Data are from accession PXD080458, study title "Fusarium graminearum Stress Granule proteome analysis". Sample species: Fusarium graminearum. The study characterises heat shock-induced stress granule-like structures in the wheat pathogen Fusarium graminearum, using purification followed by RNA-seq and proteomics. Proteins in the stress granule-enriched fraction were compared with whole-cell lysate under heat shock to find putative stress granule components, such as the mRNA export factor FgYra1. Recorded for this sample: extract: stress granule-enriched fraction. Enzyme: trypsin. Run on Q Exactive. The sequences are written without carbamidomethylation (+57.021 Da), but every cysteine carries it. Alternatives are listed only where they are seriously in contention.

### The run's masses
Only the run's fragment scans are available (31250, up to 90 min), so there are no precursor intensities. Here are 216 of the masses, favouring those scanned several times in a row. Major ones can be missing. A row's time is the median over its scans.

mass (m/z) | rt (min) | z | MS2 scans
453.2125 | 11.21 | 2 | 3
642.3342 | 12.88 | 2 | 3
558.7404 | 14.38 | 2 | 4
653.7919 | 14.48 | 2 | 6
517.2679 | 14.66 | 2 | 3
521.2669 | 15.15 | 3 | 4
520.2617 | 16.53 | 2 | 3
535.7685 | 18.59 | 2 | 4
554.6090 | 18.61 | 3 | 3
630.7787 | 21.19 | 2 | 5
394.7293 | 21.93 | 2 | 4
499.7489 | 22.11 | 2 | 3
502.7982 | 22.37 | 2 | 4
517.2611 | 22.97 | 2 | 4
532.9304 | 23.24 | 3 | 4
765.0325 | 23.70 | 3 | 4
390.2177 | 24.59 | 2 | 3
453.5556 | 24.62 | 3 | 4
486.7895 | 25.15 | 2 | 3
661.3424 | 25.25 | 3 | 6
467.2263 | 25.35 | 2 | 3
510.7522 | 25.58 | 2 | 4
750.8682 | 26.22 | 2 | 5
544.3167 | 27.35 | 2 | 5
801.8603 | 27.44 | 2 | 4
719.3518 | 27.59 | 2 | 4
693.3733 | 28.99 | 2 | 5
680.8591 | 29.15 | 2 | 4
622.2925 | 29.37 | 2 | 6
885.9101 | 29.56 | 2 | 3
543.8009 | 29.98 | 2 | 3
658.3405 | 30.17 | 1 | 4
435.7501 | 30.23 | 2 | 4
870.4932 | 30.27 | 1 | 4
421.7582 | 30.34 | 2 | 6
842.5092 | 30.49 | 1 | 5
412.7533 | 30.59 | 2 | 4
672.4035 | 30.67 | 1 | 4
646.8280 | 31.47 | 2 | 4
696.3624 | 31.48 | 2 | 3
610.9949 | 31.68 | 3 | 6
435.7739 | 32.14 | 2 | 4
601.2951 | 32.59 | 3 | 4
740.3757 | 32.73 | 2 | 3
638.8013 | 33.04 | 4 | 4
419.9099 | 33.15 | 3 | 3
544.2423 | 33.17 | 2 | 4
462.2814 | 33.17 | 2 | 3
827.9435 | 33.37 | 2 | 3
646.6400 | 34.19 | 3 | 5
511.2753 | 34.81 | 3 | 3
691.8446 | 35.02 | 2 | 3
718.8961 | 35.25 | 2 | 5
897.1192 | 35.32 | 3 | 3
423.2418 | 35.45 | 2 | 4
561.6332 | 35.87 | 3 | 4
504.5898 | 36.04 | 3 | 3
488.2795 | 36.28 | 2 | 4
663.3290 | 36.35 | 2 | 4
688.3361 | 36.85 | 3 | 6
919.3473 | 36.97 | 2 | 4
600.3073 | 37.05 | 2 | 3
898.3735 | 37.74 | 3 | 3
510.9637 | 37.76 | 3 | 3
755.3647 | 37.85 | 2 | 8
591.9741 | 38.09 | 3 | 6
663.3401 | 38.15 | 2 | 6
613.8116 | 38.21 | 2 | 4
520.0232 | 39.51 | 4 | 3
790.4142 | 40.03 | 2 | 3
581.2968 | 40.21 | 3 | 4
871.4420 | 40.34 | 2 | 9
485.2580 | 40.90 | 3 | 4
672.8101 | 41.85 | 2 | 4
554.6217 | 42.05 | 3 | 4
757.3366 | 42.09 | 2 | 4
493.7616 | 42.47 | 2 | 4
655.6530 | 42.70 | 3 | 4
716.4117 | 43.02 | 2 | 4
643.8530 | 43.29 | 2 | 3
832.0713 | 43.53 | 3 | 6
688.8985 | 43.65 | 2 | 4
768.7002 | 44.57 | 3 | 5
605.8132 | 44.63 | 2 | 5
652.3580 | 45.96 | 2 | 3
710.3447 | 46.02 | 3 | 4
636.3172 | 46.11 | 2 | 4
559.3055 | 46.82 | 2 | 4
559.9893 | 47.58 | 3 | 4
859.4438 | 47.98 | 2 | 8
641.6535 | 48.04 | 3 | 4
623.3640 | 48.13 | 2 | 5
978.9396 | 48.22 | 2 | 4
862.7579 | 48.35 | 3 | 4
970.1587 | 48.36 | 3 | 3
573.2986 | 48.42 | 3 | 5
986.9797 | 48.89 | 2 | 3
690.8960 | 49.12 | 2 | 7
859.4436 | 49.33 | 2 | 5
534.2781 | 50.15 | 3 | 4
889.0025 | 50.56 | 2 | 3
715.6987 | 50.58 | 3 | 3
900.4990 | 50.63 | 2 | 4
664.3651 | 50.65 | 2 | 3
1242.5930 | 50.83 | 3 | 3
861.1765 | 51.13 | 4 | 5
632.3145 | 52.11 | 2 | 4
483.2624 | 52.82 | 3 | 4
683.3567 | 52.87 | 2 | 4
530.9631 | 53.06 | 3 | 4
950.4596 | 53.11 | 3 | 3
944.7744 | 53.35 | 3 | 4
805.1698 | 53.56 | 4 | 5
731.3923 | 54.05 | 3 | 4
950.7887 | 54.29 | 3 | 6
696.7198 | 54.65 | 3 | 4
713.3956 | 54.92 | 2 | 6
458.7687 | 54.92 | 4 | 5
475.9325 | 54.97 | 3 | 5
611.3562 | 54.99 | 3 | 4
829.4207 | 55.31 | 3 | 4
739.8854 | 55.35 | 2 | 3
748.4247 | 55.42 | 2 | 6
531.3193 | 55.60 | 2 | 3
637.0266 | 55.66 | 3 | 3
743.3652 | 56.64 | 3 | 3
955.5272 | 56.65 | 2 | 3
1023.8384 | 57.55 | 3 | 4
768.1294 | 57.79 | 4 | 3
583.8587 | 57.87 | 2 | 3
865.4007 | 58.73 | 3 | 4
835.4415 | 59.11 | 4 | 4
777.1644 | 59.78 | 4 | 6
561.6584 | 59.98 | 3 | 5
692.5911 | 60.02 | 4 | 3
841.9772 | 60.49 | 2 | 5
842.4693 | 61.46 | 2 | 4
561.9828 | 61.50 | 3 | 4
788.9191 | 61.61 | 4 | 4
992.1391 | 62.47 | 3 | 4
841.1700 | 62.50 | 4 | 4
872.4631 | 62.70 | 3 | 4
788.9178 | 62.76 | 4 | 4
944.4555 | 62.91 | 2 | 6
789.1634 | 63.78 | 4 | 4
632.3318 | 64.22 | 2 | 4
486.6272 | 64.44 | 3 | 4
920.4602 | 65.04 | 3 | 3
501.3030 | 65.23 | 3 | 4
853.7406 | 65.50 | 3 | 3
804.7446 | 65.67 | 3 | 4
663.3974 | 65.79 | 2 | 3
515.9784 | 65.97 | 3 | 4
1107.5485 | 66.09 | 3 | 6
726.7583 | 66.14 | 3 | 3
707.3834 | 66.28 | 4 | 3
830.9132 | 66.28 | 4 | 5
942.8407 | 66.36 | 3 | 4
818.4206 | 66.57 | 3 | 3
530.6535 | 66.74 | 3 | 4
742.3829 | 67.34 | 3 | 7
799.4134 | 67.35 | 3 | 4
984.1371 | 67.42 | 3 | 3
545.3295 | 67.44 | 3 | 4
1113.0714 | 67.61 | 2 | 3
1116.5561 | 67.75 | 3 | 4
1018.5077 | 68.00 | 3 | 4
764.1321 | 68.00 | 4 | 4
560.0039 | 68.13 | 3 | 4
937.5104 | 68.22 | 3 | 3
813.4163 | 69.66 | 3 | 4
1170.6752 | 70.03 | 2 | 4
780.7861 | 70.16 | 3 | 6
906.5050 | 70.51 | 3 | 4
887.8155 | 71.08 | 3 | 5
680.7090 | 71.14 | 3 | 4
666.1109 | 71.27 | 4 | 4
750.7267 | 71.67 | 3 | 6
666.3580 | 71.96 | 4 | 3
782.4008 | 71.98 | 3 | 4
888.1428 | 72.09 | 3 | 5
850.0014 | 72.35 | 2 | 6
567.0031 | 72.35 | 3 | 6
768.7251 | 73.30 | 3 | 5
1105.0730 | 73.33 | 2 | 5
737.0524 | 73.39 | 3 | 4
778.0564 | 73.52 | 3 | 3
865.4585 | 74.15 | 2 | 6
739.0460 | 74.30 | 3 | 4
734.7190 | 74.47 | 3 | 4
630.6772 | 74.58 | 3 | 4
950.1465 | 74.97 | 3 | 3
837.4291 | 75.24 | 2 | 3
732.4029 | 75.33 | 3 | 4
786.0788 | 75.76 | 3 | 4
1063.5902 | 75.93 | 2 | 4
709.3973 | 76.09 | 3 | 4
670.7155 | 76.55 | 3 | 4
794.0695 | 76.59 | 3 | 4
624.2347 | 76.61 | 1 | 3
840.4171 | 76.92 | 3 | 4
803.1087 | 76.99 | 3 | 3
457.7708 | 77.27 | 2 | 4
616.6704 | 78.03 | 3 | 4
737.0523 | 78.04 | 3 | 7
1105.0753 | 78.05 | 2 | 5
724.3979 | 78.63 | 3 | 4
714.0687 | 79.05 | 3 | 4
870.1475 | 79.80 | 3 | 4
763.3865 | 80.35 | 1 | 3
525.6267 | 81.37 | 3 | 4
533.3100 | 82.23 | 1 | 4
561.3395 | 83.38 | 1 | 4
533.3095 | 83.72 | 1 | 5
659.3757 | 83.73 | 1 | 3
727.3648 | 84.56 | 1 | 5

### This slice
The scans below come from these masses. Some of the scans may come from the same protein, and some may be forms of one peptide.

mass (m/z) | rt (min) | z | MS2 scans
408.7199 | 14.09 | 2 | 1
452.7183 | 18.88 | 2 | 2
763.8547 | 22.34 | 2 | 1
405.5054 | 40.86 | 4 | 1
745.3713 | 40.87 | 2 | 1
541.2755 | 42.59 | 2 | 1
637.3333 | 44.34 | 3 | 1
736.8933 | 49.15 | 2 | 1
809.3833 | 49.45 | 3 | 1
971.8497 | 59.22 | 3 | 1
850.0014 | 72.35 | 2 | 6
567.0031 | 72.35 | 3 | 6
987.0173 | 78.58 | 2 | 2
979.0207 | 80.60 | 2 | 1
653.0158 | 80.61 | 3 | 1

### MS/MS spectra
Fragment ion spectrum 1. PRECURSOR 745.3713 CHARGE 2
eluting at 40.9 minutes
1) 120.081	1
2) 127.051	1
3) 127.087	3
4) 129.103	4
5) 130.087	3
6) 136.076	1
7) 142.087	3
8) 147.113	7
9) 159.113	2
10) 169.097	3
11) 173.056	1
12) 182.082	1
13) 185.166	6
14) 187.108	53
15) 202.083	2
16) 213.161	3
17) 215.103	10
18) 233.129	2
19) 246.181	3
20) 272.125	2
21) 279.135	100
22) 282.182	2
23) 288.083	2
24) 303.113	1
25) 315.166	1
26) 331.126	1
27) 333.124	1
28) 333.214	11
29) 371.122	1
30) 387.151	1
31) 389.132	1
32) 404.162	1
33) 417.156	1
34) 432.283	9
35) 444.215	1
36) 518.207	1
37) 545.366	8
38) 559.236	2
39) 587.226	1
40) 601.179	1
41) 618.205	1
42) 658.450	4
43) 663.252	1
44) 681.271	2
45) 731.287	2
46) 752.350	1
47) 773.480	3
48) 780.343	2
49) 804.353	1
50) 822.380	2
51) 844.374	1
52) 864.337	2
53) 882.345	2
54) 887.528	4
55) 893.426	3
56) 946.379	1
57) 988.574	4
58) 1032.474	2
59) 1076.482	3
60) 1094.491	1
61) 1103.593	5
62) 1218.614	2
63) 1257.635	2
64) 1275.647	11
Peptide call: DVGDDTNDIIVSVK
Conf.: 0.99
Protein: 18S rRNA biogenesis protein RCL1 (FUG_LOCUS257776, A0A2H3GC74, Gibberella zeae)
Marked peaks: y1 = 147.113, y2 = 246.181, y3 = 333.214, y4 = 432.283, y5 = 545.366, y6 = 658.450, y7 = 773.480, y8 = 887.528, y9 = 988.574, y10 = 1103.593, y11 = 1218.614, y12 = 1275.647, b2 = 215.103, b3 = 272.125, b4 = 387.151, y1-H2O = 129.103, y1-NH3 = 130.087, y12-H2O = 1257.635, a2 = 187.108, internal-GD = 173.056, internal-IV-CO = 185.166, internal-IV = 213.161, internal-GDD = 288.083, internal-DTN = 331.126, internal-GDDT = 389.132

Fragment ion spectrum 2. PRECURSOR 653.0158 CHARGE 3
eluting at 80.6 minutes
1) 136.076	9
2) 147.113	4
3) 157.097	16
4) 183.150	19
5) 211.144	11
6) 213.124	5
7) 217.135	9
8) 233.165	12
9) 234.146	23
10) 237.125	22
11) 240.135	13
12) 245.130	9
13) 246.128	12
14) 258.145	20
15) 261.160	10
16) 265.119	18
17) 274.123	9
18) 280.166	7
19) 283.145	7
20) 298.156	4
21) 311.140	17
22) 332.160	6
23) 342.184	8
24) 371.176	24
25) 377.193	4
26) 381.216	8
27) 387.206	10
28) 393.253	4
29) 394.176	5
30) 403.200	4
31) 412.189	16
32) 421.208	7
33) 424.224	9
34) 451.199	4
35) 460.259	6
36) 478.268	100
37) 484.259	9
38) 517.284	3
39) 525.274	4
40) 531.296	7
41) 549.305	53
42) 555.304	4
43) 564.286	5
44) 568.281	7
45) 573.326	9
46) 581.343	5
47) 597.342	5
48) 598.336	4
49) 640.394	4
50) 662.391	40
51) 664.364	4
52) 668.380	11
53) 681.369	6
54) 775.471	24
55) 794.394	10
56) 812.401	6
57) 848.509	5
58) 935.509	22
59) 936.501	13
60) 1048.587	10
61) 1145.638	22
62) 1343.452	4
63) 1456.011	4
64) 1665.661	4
Peptide call: GVTYFLMPLCLLAPFSK
Conf.: 0.99
Protein: 18S rRNA biogenesis protein RCL1 (FUG_LOCUS257776, A0A2H3GC74, Gibberella zeae)
Marked peaks: y1 = 147.113, y2 = 234.146, y3 = 381.216, y4 = 478.268, y5 = 549.305, y6 = 662.391, y7 = 775.471, y8 = 935.509, y9 = 1048.587, y10 = 1145.638, y10^2+ = 573.326, b2 = 157.097, b3 = 258.145, b4 = 421.208, b5 = 568.281, b6 = 681.369, b7 = 812.401, y4-H2O = 460.259, y5-H2O = 531.296, b3-H2O = 240.135, b4-H2O = 403.200, b7-H2O = 794.394, internal-PL-CO = 183.150, internal-PL = 211.144, internal-PF-CO = 217.135, internal-FL-CO = 233.165, internal-TY-CO = 237.125, internal-PF = 245.130, internal-LC-CO = 246.128, internal-FL = 261.160, internal-TY = 265.119, internal-LC = 274.123, internal-YF-CO = 283.145, internal-YF = 311.140, internal-PFS = 332.160, internal-LMP = 342.184, internal-PLC = 371.176, internal-LCL = 387.206, internal-TYF-H2O = 394.176, internal-TYF = 412.189, internal-YFL = 424.224, internal-PLCL = 484.259, internal-TYFL = 525.274, internal-PLCLL = 597.342, internal-PLCLLA = 668.380, imm(Y) = 136.076

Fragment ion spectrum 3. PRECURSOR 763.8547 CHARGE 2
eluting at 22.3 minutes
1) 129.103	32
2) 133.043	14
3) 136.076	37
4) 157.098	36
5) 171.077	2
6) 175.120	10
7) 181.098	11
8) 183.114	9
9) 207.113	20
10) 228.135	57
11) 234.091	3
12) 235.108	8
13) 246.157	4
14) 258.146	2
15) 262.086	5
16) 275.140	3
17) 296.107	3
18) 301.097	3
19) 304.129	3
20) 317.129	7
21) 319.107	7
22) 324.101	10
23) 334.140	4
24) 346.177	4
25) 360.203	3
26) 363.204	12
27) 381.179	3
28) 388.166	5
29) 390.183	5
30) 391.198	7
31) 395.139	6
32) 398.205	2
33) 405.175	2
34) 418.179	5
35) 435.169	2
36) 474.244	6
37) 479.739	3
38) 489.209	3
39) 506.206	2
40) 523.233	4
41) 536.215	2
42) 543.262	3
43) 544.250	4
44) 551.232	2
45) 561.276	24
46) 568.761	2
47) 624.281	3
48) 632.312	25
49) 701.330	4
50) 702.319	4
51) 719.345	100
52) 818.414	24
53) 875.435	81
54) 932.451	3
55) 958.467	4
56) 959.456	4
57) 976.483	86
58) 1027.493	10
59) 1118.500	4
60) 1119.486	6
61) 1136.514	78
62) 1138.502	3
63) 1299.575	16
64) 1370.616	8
Peptide call: GVAYCTGVSASNNAR
Conf.: 0.99
Protein: 18S rRNA biogenesis protein RCL1 (FUG_LOCUS257776, A0A2H3GC74, Gibberella zeae)
Marked peaks: y1 = 175.120, y2 = 246.157, y3 = 360.203, y4 = 474.244, y5 = 561.276, y6 = 632.312, y7 = 719.345, y8 = 818.414, y9 = 875.435, y10 = 976.483, y11 = 1136.514, y11^2+ = 568.761, y12 = 1299.575, y13 = 1370.616, b2 = 157.098, b3 = 228.135, b4 = 391.198, b5 = 551.232, y5-H2O = 543.262, y5-NH3 = 544.250, y7-H2O = 701.330, y7-NH3 = 702.319, y10-H2O = 958.467, y10-NH3 = 959.456, y10-H2O^2+ = 479.739, y11-H2O = 1118.500, y11-NH3 = 1119.486, a2 = 129.103, a4 = 363.204, a5 = 523.233, internal-AY-CO = 207.113, internal-CT-CO = 234.091, internal-AY = 235.108, internal-TGV = 258.146, internal-CT = 262.086, internal-YC-CO = 296.107, internal-CTG-H2O = 301.097, internal-CTG = 319.107, internal-YC = 324.101, internal-AYC = 395.139, internal-CTGV = 418.179, imm(C(cam)) = 133.043, imm(Y) = 136.076

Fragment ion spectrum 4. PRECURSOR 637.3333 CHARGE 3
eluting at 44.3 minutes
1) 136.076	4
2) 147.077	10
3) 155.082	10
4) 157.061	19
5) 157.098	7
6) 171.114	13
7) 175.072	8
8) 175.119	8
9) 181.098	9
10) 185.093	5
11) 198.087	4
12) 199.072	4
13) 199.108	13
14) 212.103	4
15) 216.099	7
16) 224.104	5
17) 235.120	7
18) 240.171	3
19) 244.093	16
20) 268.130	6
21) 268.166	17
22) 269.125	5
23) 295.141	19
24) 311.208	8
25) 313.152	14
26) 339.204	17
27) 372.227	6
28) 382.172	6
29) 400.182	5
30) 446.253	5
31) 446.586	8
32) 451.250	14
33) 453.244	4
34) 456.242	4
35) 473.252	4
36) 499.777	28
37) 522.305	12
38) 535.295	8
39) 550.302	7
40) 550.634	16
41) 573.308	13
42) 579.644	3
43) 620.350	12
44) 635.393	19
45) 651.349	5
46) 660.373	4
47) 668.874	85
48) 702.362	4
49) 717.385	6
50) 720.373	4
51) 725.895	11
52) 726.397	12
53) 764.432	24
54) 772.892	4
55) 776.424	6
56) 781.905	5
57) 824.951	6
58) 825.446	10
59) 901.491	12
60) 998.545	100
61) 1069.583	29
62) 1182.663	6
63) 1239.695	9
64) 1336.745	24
Peptide call: SSSPTNPGLAPHEISFLR
Conf.: 0.99
Protein: 18S rRNA biogenesis protein RCL1 (FUG_LOCUS257776, A0A2H3GC74, Gibberella zeae)
Marked peaks: y1 = 175.119, y4 = 522.305, y5 = 635.393, y6 = 764.432, y7 = 901.491, y7^2+ = 451.250, y8 = 998.545, y8^2+ = 499.777, y9 = 1069.583, y9^2+ = 535.295, y10 = 1182.663, y11 = 1239.695, y11^2+ = 620.350, y12 = 1336.745, y12^2+ = 668.874, y13^2+ = 725.895, y14^2+ = 776.424, y15^2+ = 824.951, y15^3+ = 550.302, b2 = 175.072, y13-NH3^2+ = 717.385, b2-H2O = 157.061, b3-H2O = 244.093, a2 = 147.077, internal-PG = 155.082, internal-SP-CO = 157.098, internal-GL = 171.114, internal-PT-H2O = 181.098, internal-SP = 185.093, internal-TN-H2O = 198.087, internal-PT = 199.108, internal-NP = 212.103, internal-TN = 216.099, internal-PH = 235.120, internal-PGL = 268.166, internal-NPG = 269.125, internal-PTN-H2O = 295.141, internal-PTN = 313.152, internal-PGLA = 339.204, internal-SPTN = 400.182, y13^2+ isotope = 726.397, y15^2+ isotope = 825.446

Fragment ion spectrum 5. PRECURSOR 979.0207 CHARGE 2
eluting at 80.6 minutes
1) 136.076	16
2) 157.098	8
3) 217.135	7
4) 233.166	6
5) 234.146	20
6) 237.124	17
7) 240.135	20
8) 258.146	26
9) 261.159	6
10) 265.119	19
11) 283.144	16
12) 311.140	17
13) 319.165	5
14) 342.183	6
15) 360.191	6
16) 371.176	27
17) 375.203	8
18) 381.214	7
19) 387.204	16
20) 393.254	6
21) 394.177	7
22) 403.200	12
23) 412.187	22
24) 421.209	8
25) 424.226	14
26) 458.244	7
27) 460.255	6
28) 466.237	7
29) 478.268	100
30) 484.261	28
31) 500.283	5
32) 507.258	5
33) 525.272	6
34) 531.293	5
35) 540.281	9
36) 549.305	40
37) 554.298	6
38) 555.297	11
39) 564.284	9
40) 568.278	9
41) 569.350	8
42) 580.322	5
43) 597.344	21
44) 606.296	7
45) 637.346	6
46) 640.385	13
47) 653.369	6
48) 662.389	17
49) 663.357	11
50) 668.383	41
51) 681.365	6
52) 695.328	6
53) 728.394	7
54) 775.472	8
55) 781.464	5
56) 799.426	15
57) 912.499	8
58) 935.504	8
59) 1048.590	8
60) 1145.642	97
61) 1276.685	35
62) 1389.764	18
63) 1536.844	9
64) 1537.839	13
The same neutral mass as scan 2, at another charge and at about the same time. Recurring here: that scan's y3, y4, y5, y6, y7, y8, y9 and y10.
Peptide call: GVTYFLMPLCLLAPFSK
Conf.: 0.99
Protein: 18S rRNA biogenesis protein RCL1 (FUG_LOCUS257776, A0A2H3GC74, Gibberella zeae)
Marked peaks: y2 = 234.146, y3 = 381.214, y4 = 478.268, y5 = 549.305, y6 = 662.389, y7 = 775.472, y8 = 935.504, y9 = 1048.590, y10 = 1145.642, y11 = 1276.685, y12 = 1389.764, y13 = 1536.844, b2 = 157.098, b3 = 258.146, b4 = 421.209, b5 = 568.278, b6 = 681.365, y4-H2O = 460.255, y5-H2O = 531.293, b3-H2O = 240.135, b4-H2O = 403.200, b6-H2O = 663.357, a5 = 540.281, a6 = 653.369, internal-FL-CO = 233.166, internal-TY-CO = 237.124, internal-FL = 261.159, internal-TY = 265.119, internal-YF-CO = 283.144, internal-YF = 311.140, internal-LMP = 342.183, internal-PLC = 371.176, internal-TYF-H2O = 394.177, internal-TYF = 412.187, internal-YFL = 424.226, internal-CLLA = 458.244, internal-PLCL = 484.261, internal-TYFL = 525.272, internal-PLCLL = 597.344, internal-PLCLLA = 668.383, imm(Y) = 136.076, y13 isotope = 1537.839

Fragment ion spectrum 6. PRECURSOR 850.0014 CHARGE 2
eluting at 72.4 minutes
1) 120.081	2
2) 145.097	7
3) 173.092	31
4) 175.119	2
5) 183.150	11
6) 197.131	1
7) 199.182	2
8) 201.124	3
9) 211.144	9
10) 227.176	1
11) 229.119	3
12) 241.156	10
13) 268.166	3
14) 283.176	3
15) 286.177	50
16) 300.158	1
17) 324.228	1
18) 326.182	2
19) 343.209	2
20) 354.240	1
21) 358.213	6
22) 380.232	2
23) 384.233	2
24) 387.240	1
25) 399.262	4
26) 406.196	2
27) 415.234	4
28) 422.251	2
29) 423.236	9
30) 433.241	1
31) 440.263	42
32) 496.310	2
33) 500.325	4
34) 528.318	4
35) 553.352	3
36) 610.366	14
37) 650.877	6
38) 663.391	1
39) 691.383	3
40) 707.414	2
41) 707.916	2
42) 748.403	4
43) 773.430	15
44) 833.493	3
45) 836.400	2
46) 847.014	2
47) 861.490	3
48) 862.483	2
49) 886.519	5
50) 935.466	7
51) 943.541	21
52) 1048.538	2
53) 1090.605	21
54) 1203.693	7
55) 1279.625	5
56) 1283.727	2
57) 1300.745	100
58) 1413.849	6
Peptide call: TAILPLFGLYGIPPAR
Conf.: 0.99
Protein: 18S rRNA biogenesis protein RCL1 (FUG_LOCUS257776, A0A2H3GC74, Gibberella zeae)
Marked peaks: y1 = 175.119, y3 = 343.209, y4 = 440.263, y5 = 553.352, y6 = 610.366, y7 = 773.430, y8 = 886.519, y9 = 943.541, y10 = 1090.605, y11 = 1203.693, y12 = 1300.745, y12^2+ = 650.877, y13^2+ = 707.414, b2 = 173.092, b3 = 286.177, b4 = 399.262, b5 = 496.310, y3-NH3 = 326.182, y4-H2O = 422.251, y4-NH3 = 423.236, y12-NH3 = 1283.727, b3-H2O = 268.166, a2 = 145.097, internal-LP-CO = 183.150, internal-IL-CO = 199.182, internal-LP = 211.144, internal-IL = 227.176, internal-ILP = 324.228, internal-PLF = 358.213, internal-PLFG = 415.234, internal-PLFGL = 528.318, internal-PLFGLY = 691.383, imm(F) = 120.081, y13^2+ isotope = 707.916

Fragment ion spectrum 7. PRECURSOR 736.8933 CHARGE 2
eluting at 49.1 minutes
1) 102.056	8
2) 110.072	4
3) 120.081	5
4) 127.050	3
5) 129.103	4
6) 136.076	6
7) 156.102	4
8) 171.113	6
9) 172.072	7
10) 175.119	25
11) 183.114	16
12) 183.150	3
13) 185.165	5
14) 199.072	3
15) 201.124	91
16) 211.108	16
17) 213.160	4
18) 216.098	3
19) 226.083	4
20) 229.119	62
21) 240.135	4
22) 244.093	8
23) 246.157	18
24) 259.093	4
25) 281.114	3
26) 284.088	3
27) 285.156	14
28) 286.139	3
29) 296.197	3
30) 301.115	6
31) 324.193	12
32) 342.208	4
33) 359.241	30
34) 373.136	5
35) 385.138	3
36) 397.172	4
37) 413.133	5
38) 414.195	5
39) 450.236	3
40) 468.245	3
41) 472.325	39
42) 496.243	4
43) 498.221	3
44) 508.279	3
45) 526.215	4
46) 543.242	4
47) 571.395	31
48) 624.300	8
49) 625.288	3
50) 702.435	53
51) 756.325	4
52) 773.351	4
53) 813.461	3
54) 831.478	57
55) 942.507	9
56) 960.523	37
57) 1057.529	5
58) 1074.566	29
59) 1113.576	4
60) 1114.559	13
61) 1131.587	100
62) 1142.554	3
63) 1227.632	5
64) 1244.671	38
Peptide call: EVLGNEEMVILAR
Conf.: 0.99
Protein: 18S rRNA biogenesis protein RCL1 (FUG_LOCUS257776, A0A2H3GC74, Gibberella zeae)
Marked peaks: y1 = 175.119, y2 = 246.157, y3 = 359.241, y4 = 472.325, y5 = 571.395, y6 = 702.435, y7 = 831.478, y8 = 960.523, y9 = 1074.566, y10 = 1131.587, y11 = 1244.671, b2 = 229.119, b11 = 1227.632, y7-H2O = 813.461, y8-H2O = 942.507, y9-NH3 = 1057.529, y10-H2O = 1113.576, b2-H2O = 211.108, b3-H2O = 324.193, b5-NH3 = 496.243, b6-H2O = 624.300, b6-NH3 = 625.288, a1 = 102.056, a2 = 201.124, internal-LG = 171.113, internal-GN = 172.072, internal-VL-CO = 185.165, internal-VL = 213.160, internal-NE-CO = 216.098, internal-NE-H2O = 226.083, internal-NE = 244.093, internal-EE = 259.093, internal-LGN = 285.156, internal-GNE = 301.115, internal-NEE = 373.136

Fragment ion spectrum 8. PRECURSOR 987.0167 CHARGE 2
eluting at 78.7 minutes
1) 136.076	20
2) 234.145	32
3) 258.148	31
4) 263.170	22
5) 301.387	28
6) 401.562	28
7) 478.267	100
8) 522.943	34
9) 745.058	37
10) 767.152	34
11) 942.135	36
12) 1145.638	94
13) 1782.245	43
Relative to scan 5, this peptide measures about 15.99 Da heavier. Recurring here: that scan's b3, y2, y4 and y10.
Peptide call: GVTYFLM(+15.99)PLCLLAPFSK
Conf.: 0.90
Protein: 18S rRNA biogenesis protein RCL1 (FUG_LOCUS257776, A0A2H3GC74, Gibberella zeae)
Marked peaks: y2 = 234.145, y4 = 478.267, y10 = 1145.638, b3 = 258.148, imm(Y) = 136.076

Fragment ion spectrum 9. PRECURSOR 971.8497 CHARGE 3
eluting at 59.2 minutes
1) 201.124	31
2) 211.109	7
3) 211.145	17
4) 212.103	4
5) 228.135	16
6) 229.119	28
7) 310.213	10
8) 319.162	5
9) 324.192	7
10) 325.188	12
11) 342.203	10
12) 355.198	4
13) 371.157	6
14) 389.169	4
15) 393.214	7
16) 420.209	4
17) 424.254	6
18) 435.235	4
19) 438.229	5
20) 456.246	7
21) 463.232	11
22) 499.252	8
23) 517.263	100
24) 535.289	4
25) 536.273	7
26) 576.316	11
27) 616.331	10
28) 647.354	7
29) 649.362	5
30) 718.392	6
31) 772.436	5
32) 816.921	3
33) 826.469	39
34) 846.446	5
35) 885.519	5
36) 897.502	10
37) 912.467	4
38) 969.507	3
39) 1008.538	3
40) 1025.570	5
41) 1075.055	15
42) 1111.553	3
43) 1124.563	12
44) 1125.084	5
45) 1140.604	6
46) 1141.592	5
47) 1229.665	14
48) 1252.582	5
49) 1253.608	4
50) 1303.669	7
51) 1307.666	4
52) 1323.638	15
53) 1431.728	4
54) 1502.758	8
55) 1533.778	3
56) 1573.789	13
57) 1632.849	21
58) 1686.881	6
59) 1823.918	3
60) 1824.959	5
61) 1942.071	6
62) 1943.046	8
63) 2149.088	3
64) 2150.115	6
Peptide call: EVLNPLVPDIHIAAQYDQAPLVPTGDK
Conf.: 0.99
Protein: 18S rRNA biogenesis protein RCL1 (FUG_LOCUS257776, A0A2H3GC74, Gibberella zeae)
Marked peaks: y3 = 319.162, y4 = 420.209, y5 = 517.263, y6 = 616.331, y8 = 826.469, y9 = 897.502, y10 = 1025.570, y11 = 1140.604, y12 = 1303.669, y13 = 1431.728, y14 = 1502.758, y15 = 1573.789, y16 = 1686.881, y17 = 1823.918, y17^2+ = 912.467, y20 = 2149.088, y20^2+ = 1075.055, y21^2+ = 1124.563, y23^2+ = 1229.665, b2 = 229.119, b3 = 342.203, b4 = 456.246, y5-H2O = 499.252, y10-NH3 = 1008.538, b2-H2O = 211.109, b3-H2O = 324.192, b4-H2O = 438.229, b5-H2O = 535.289, b5-NH3 = 536.273, b6-NH3 = 649.362, a2 = 201.124, internal-PL = 211.145, internal-NP = 212.103, internal-LN = 228.135, internal-PLV = 310.213, internal-LNP = 325.188, internal-VPTG = 355.198, internal-PTGD = 371.157, internal-VLNP = 424.254, internal-PDIH = 463.232, internal-PDIHI = 576.316, internal-PDIHIA = 647.354

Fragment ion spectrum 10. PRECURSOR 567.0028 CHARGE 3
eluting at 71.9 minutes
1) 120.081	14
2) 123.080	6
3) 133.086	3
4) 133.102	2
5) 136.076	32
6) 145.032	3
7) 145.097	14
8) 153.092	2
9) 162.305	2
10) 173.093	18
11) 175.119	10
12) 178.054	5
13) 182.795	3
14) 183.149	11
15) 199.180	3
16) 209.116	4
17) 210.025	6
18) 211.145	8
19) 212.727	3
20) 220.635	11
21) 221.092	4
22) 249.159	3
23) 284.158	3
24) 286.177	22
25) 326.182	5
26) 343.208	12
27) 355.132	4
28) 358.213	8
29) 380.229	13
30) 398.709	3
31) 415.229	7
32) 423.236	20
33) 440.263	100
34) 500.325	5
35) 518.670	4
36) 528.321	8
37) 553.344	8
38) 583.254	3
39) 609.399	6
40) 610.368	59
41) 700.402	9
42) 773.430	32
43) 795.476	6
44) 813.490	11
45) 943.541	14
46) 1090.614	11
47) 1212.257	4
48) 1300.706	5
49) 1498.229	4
Same neutral mass as scan 6, at another charge. Recurring here: scan 6's y1, y3, y4, y5, y6, y7, y9 and y10.
Peptide call: TAILPLFGLYGIPPAR
Conf.: 0.99
Protein: 18S rRNA biogenesis protein RCL1 (FUG_LOCUS257776, A0A2H3GC74, Gibberella zeae)
Marked peaks: y1 = 175.119, y3 = 343.208, y4 = 440.263, y4^2+ = 220.635, y5 = 553.344, y6 = 610.368, y7 = 773.430, y9 = 943.541, y10 = 1090.614, b2 = 173.093, b3 = 286.177, b6 = 609.399, b8 = 813.490, y3-NH3 = 326.182, y4-NH3 = 423.236, b8-H2O = 795.476, a2 = 145.097, internal-LP-CO = 183.149, internal-LP = 211.145, internal-YG = 221.092, internal-PLF = 358.213, internal-PLFGL = 528.321, imm(F) = 120.081, imm(Y) = 136.076

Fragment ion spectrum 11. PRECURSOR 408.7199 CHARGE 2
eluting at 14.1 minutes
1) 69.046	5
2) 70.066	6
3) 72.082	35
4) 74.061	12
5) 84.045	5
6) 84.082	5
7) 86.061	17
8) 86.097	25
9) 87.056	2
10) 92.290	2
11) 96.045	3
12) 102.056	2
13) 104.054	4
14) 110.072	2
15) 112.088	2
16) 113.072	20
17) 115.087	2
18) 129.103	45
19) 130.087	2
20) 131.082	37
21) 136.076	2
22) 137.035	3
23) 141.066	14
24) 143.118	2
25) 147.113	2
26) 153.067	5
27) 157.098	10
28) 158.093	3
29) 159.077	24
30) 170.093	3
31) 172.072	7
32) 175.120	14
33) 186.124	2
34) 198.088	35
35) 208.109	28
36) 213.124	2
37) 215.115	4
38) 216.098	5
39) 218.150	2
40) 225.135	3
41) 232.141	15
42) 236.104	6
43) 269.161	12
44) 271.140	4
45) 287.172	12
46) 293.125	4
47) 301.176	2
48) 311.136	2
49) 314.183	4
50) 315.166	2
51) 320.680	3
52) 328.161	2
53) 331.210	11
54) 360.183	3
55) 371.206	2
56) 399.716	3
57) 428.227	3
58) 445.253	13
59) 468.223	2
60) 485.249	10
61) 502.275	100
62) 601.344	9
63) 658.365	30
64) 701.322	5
Peptide call: GTGVGNVGR
Conf.: 0.99
Protein: 18S rRNA biogenesis protein RCL1 (FUG_LOCUS257776, A0A2H3GC74, Gibberella zeae)
Marked peaks: y1 = 175.120, y2 = 232.141, y3 = 331.210, y4 = 445.253, y5 = 502.275, y6 = 601.344, y6^2+ = 301.176, y7 = 658.365, b2 = 159.077, b3 = 216.098, b4 = 315.166, y1-NH3 = 158.093, y2-NH3 = 215.115, y3-NH3 = 314.183, y4-NH3 = 428.227, y5-NH3 = 485.249, y8-H2O^2+ = 371.206, b2-H2O = 141.066, b3-H2O = 198.088, b6-H2O = 468.223, a2 = 131.082, a4 = 287.172, precursor-H2O^2+ = 399.716, internal-GV-CO = 129.103, internal-GV = 157.098, internal-GN = 172.072, internal-VGN = 271.140, internal-GVGN = 328.161, imm(V) = 72.082, imm(T) = 74.061, imm(N) = 87.056, imm(R-NH3) = 112.088

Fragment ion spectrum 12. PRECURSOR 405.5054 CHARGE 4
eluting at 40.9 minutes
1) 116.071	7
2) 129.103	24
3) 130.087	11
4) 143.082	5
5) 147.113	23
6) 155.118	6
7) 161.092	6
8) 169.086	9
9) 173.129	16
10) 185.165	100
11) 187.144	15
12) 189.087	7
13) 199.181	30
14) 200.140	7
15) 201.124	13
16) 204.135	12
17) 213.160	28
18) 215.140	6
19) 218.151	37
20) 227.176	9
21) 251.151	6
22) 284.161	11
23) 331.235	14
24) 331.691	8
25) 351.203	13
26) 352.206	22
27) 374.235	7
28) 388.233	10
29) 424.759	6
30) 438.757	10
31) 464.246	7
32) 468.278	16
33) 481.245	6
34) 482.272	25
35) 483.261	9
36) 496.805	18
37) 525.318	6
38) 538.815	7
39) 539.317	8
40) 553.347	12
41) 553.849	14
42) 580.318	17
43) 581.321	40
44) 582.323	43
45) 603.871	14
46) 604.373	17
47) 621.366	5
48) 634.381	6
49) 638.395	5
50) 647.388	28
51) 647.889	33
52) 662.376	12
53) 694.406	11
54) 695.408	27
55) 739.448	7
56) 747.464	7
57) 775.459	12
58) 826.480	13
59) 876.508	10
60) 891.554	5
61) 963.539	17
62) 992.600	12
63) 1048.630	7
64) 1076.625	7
Peptide call: LVLSTLTGRPIHIAK
Conf.: 0.99
Protein: 18S rRNA biogenesis protein RCL1 (FUG_LOCUS257776, A0A2H3GC74, Gibberella zeae)
Marked peaks: y1 = 147.113, y2 = 218.151, y3 = 331.235, y8 = 891.554, y9 = 992.600, y9^2+ = 496.805, y10^2+ = 553.347, y11^2+ = 603.871, y12^2+ = 647.388, b2 = 213.160, y1-H2O = 129.103, y1-NH3 = 130.087, y2-H2O = 200.140, y2-NH3 = 201.124, a2 = 185.165, y10^2+ isotope = 553.849, y11^2+ isotope = 604.373, y12^2+ isotope = 647.889

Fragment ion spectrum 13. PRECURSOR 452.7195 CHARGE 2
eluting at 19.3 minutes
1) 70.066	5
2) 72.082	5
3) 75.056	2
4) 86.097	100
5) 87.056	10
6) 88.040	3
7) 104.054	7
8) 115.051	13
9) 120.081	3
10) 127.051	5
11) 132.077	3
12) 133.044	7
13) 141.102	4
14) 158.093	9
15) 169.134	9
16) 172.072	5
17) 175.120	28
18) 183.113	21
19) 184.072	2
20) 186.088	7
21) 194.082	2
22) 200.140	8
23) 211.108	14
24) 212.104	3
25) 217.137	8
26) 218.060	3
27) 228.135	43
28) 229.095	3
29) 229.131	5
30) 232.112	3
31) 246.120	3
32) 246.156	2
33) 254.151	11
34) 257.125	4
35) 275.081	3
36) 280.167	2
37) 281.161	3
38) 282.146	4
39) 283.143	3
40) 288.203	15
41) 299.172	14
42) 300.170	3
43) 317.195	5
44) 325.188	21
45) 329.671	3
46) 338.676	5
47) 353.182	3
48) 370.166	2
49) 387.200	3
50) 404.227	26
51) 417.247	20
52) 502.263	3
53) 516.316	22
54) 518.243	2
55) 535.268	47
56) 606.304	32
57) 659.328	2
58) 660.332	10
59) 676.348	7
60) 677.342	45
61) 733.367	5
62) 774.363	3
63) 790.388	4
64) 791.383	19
Peptide call: GGGGCVELR
Conf.: 0.99
Protein: 18S rRNA biogenesis protein RCL1 (FUG_LOCUS257776, A0A2H3GC74, Gibberella zeae)
Marked peaks: y1 = 175.120, y2 = 288.203, y3 = 417.247, y4 = 516.316, y5 = 676.348, y5^2+ = 338.676, y6 = 733.367, y7 = 790.388, b2 = 115.051, b3 = 172.072, b4 = 229.095, y1-NH3 = 158.093, y5-H2O^2+ = 329.671, a2 = 87.056, internal-GGC = 275.081, imm(V) = 72.082, imm(L/I) = 86.097, imm(C(cam)) = 133.044
Likely also present: LNAAMSAAR [z=2] - b2 = 228.135, y2 = 246.156, b3 = 299.172, y3 = 317.195, y4 = 404.227, y5 = 535.268, y6 = 606.304, y7 = 677.342, y8 = 791.383

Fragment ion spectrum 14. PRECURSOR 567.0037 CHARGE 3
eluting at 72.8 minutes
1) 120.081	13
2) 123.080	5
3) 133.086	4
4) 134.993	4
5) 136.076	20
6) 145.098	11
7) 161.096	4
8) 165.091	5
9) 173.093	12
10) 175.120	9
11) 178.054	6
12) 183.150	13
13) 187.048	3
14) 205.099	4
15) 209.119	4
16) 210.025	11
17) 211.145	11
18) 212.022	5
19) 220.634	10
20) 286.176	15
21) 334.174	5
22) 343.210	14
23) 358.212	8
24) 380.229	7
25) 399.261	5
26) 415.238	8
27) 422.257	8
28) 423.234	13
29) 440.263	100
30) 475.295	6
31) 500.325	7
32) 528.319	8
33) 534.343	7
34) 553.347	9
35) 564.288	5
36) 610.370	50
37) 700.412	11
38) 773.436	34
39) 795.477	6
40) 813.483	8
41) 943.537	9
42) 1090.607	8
The same neutral mass as scan 6, in a different charge state and at about the same time. Shared peaks include scan 6's y1, y3, y4, y5, y6, y7, y9 and y10.
Peptide call: TAILPLFGLYGIPPAR
Conf.: 0.99
Protein: 18S rRNA biogenesis protein RCL1 (FUG_LOCUS257776, A0A2H3GC74, Gibberella zeae)
Marked peaks: y1 = 175.120, y3 = 343.210, y4 = 440.263, y4^2+ = 220.634, y5 = 553.347, y6 = 610.370, y7 = 773.436, y9 = 943.537, y10 = 1090.607, b2 = 173.093, b3 = 286.176, b4 = 399.261, b8 = 813.483, y4-NH3 = 423.234, b8-H2O = 795.477, a2 = 145.098, internal-LP-CO = 183.150, internal-FG = 205.099, internal-LP = 211.145, internal-GLY = 334.174, internal-PLF = 358.212, internal-PLFG = 415.238, internal-PLFGL = 528.319, imm(F) = 120.081, imm(Y) = 136.076

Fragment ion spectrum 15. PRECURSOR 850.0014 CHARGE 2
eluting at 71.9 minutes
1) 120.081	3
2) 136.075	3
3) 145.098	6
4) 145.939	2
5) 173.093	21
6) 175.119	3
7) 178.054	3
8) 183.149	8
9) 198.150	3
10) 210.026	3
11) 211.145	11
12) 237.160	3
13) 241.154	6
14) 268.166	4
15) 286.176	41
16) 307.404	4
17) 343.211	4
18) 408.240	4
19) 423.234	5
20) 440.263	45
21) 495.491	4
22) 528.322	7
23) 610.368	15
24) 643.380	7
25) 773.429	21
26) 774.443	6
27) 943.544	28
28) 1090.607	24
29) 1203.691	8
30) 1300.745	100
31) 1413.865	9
Same precursor as scan 6. Shared peaks include scan 6's y3, y4, y6, y7, y9, y10, y11 and y12.
Peptide call: TAILPLFGLYGIPPAR
Conf.: 0.99
Protein: 18S rRNA biogenesis protein RCL1 (FUG_LOCUS257776, A0A2H3GC74, Gibberella zeae)
Marked peaks: y1 = 175.119, y3 = 343.211, y4 = 440.263, y6 = 610.368, y7 = 773.429, y9 = 943.544, y10 = 1090.607, y11 = 1203.691, y12 = 1300.745, b2 = 173.093, b3 = 286.176, y4-NH3 = 423.234, b3-H2O = 268.166, a2 = 145.098, internal-LP-CO = 183.149, internal-LP = 211.145, internal-PLFGL = 528.322, imm(F) = 120.081, imm(Y) = 136.075

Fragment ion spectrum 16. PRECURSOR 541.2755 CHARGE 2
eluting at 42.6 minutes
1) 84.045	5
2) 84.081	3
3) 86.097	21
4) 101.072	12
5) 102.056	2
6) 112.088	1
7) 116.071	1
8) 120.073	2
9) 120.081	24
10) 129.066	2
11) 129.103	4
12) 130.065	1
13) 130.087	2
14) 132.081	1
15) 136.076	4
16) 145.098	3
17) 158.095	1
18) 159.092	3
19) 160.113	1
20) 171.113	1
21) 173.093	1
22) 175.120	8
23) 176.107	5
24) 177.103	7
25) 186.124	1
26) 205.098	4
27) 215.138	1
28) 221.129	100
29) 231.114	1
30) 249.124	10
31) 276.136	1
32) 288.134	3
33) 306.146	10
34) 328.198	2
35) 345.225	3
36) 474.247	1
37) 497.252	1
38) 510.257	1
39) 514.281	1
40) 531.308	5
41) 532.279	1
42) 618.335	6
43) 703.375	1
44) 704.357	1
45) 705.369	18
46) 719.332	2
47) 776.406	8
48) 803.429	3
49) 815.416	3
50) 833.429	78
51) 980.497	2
Peptide call: TFGASSWGLR
Conf.: 0.99
Protein: 18S rRNA biogenesis protein RCL1 (FUG_LOCUS257776, A0A2H3GC74, Gibberella zeae)
Marked peaks: y1 = 175.120, y3 = 345.225, y4 = 531.308, y5 = 618.335, y6 = 705.369, y7 = 776.406, y8 = 833.429, y9 = 980.497, b2 = 249.124, b3 = 306.146, y1-NH3 = 158.095, y3-NH3 = 328.198, y4-NH3 = 514.281, y8-H2O = 815.416, b2-H2O = 231.114, b3-H2O = 288.134, a2 = 221.129, internal-GA-CO = 101.072, internal-GA = 129.066, internal-GL = 171.113, internal-FG-CO = 177.103, internal-FG = 205.098, internal-FGA = 276.136, imm(L/I) = 86.097, imm(R-NH3) = 112.088, imm(F) = 120.081, imm(W) = 159.092

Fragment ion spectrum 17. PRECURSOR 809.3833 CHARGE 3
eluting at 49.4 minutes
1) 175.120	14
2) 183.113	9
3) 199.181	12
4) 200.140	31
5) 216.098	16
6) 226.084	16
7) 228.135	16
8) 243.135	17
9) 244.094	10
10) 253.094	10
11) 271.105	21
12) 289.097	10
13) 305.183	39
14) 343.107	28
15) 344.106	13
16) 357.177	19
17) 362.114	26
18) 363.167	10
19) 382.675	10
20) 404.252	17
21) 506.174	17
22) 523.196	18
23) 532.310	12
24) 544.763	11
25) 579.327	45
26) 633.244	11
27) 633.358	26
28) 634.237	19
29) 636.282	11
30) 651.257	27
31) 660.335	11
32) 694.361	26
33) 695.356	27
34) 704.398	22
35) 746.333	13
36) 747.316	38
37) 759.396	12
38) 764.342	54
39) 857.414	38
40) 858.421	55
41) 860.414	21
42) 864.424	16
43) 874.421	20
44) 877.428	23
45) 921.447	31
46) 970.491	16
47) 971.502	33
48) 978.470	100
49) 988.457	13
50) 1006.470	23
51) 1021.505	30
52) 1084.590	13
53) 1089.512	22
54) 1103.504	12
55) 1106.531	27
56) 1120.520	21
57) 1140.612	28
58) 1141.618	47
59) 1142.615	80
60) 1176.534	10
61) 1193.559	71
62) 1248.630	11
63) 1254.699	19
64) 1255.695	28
Peptide call: QCAYQLLENISQGGCATQVSAK
Conf.: 0.99
Protein: 18S rRNA biogenesis protein RCL1 (FUG_LOCUS257776, A0A2H3GC74, Gibberella zeae)
Marked peaks: y3 = 305.183, y4 = 404.252, y5 = 532.310, y6 = 633.358, y7 = 704.398, y8 = 864.424, y9 = 921.447, y10 = 978.470, y11 = 1106.531, y12 = 1193.559, b2 = 289.097, b4 = 523.196, b5 = 651.257, b6 = 764.342, b7 = 877.428, b8 = 1006.470, b9 = 1120.520, y2-H2O = 200.140, y11-NH3 = 1089.512, y11-H2O^2+ = 544.763, y12-NH3 = 1176.534, b3-NH3 = 343.107, b4-NH3 = 506.174, b5-H2O = 633.244, b5-NH3 = 634.237, b6-H2O = 746.333, b6-NH3 = 747.316, b8-H2O = 988.457, internal-SQ = 216.098, internal-EN-H2O = 226.084, internal-NI = 228.135, internal-LE = 243.135, internal-EN = 244.094, internal-LEN = 357.177, internal-AYQ = 363.167

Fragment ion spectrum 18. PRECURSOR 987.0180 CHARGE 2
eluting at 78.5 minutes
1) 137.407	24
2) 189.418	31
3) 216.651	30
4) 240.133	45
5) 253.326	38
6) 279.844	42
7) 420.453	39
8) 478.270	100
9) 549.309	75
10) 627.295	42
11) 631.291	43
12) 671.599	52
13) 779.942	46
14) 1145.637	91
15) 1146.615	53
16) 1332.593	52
Relative to scan 5, this peptide measures about 15.99 Da heavier. Shared peaks include that scan's y4, y5 and y10.
Peptide call: GVTYFLM(+15.99)PLCLLAPFSK
Conf.: 0.60
Protein: 18S rRNA biogenesis protein RCL1 (FUG_LOCUS257776, A0A2H3GC74, Gibberella zeae), if the peptide is right
Marked peaks: y4 = 478.270, y5 = 549.309, y10 = 1145.637, b3-H2O = 240.133

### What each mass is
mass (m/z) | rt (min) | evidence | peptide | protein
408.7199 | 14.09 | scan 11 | GTGVGNVGR | 18S rRNA biogenesis protein RCL1 (A0A2H3GC74)
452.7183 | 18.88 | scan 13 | GGGGCVELR | 18S rRNA biogenesis protein RCL1 (A0A2H3GC74)
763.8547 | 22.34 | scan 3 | GVAYCTGVSASNNAR | 18S rRNA biogenesis protein RCL1 (A0A2H3GC74)
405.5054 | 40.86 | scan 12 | LVLSTLTGRPIHIAK | 18S rRNA biogenesis protein RCL1 (A0A2H3GC74)
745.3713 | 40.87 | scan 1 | DVGDDTNDIIVSVK | 18S rRNA biogenesis protein RCL1 (A0A2H3GC74)
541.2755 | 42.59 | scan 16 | TFGASSWGLR | 18S rRNA biogenesis protein RCL1 (A0A2H3GC74)
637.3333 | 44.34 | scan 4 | SSSPTNPGLAPHEISFLR | 18S rRNA biogenesis protein RCL1 (A0A2H3GC74)
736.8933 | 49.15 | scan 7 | EVLGNEEMVILAR | 18S rRNA biogenesis protein RCL1 (A0A2H3GC74)
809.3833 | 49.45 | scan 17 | QCAYQLLENISQGGCATQVSAK | 18S rRNA biogenesis protein RCL1 (A0A2H3GC74)
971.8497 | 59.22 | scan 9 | EVLNPLVPDIHIAAQYDQAPLVPTGDK | 18S rRNA biogenesis protein RCL1 (A0A2H3GC74)
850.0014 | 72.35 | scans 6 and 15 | TAILPLFGLYGIPPAR | 18S rRNA biogenesis protein RCL1 (A0A2H3GC74)
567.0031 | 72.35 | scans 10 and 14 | TAILPLFGLYGIPPAR | 18S rRNA biogenesis protein RCL1 (A0A2H3GC74)
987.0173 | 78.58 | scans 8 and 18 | GVTYFLM(+15.99)PLCLLAPFSK | 18S rRNA biogenesis protein RCL1 (A0A2H3GC74)
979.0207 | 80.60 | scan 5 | GVTYFLMPLCLLAPFSK | 18S rRNA biogenesis protein RCL1 (A0A2H3GC74)
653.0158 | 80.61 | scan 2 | GVTYFLMPLCLLAPFSK | 18S rRNA biogenesis protein RCL1 (A0A2H3GC74)

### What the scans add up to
- Scans 1, 2, 3, 4, 5, 6, 7, 8, 9, 10, 11, 12, 13, 14, 15, 16 and 17: 12 peptides of 18S rRNA biogenesis protein RCL1 (FUG_LOCUS257776, A0A2H3GC74, Gibberella zeae). These scans cover residues 21-35, 38-55, 108-124, 153-168, 185-193, 218-232, 239-265, 311-332, 353-365 and 369-401 of its 404 residues. Scan 18 may belong here too.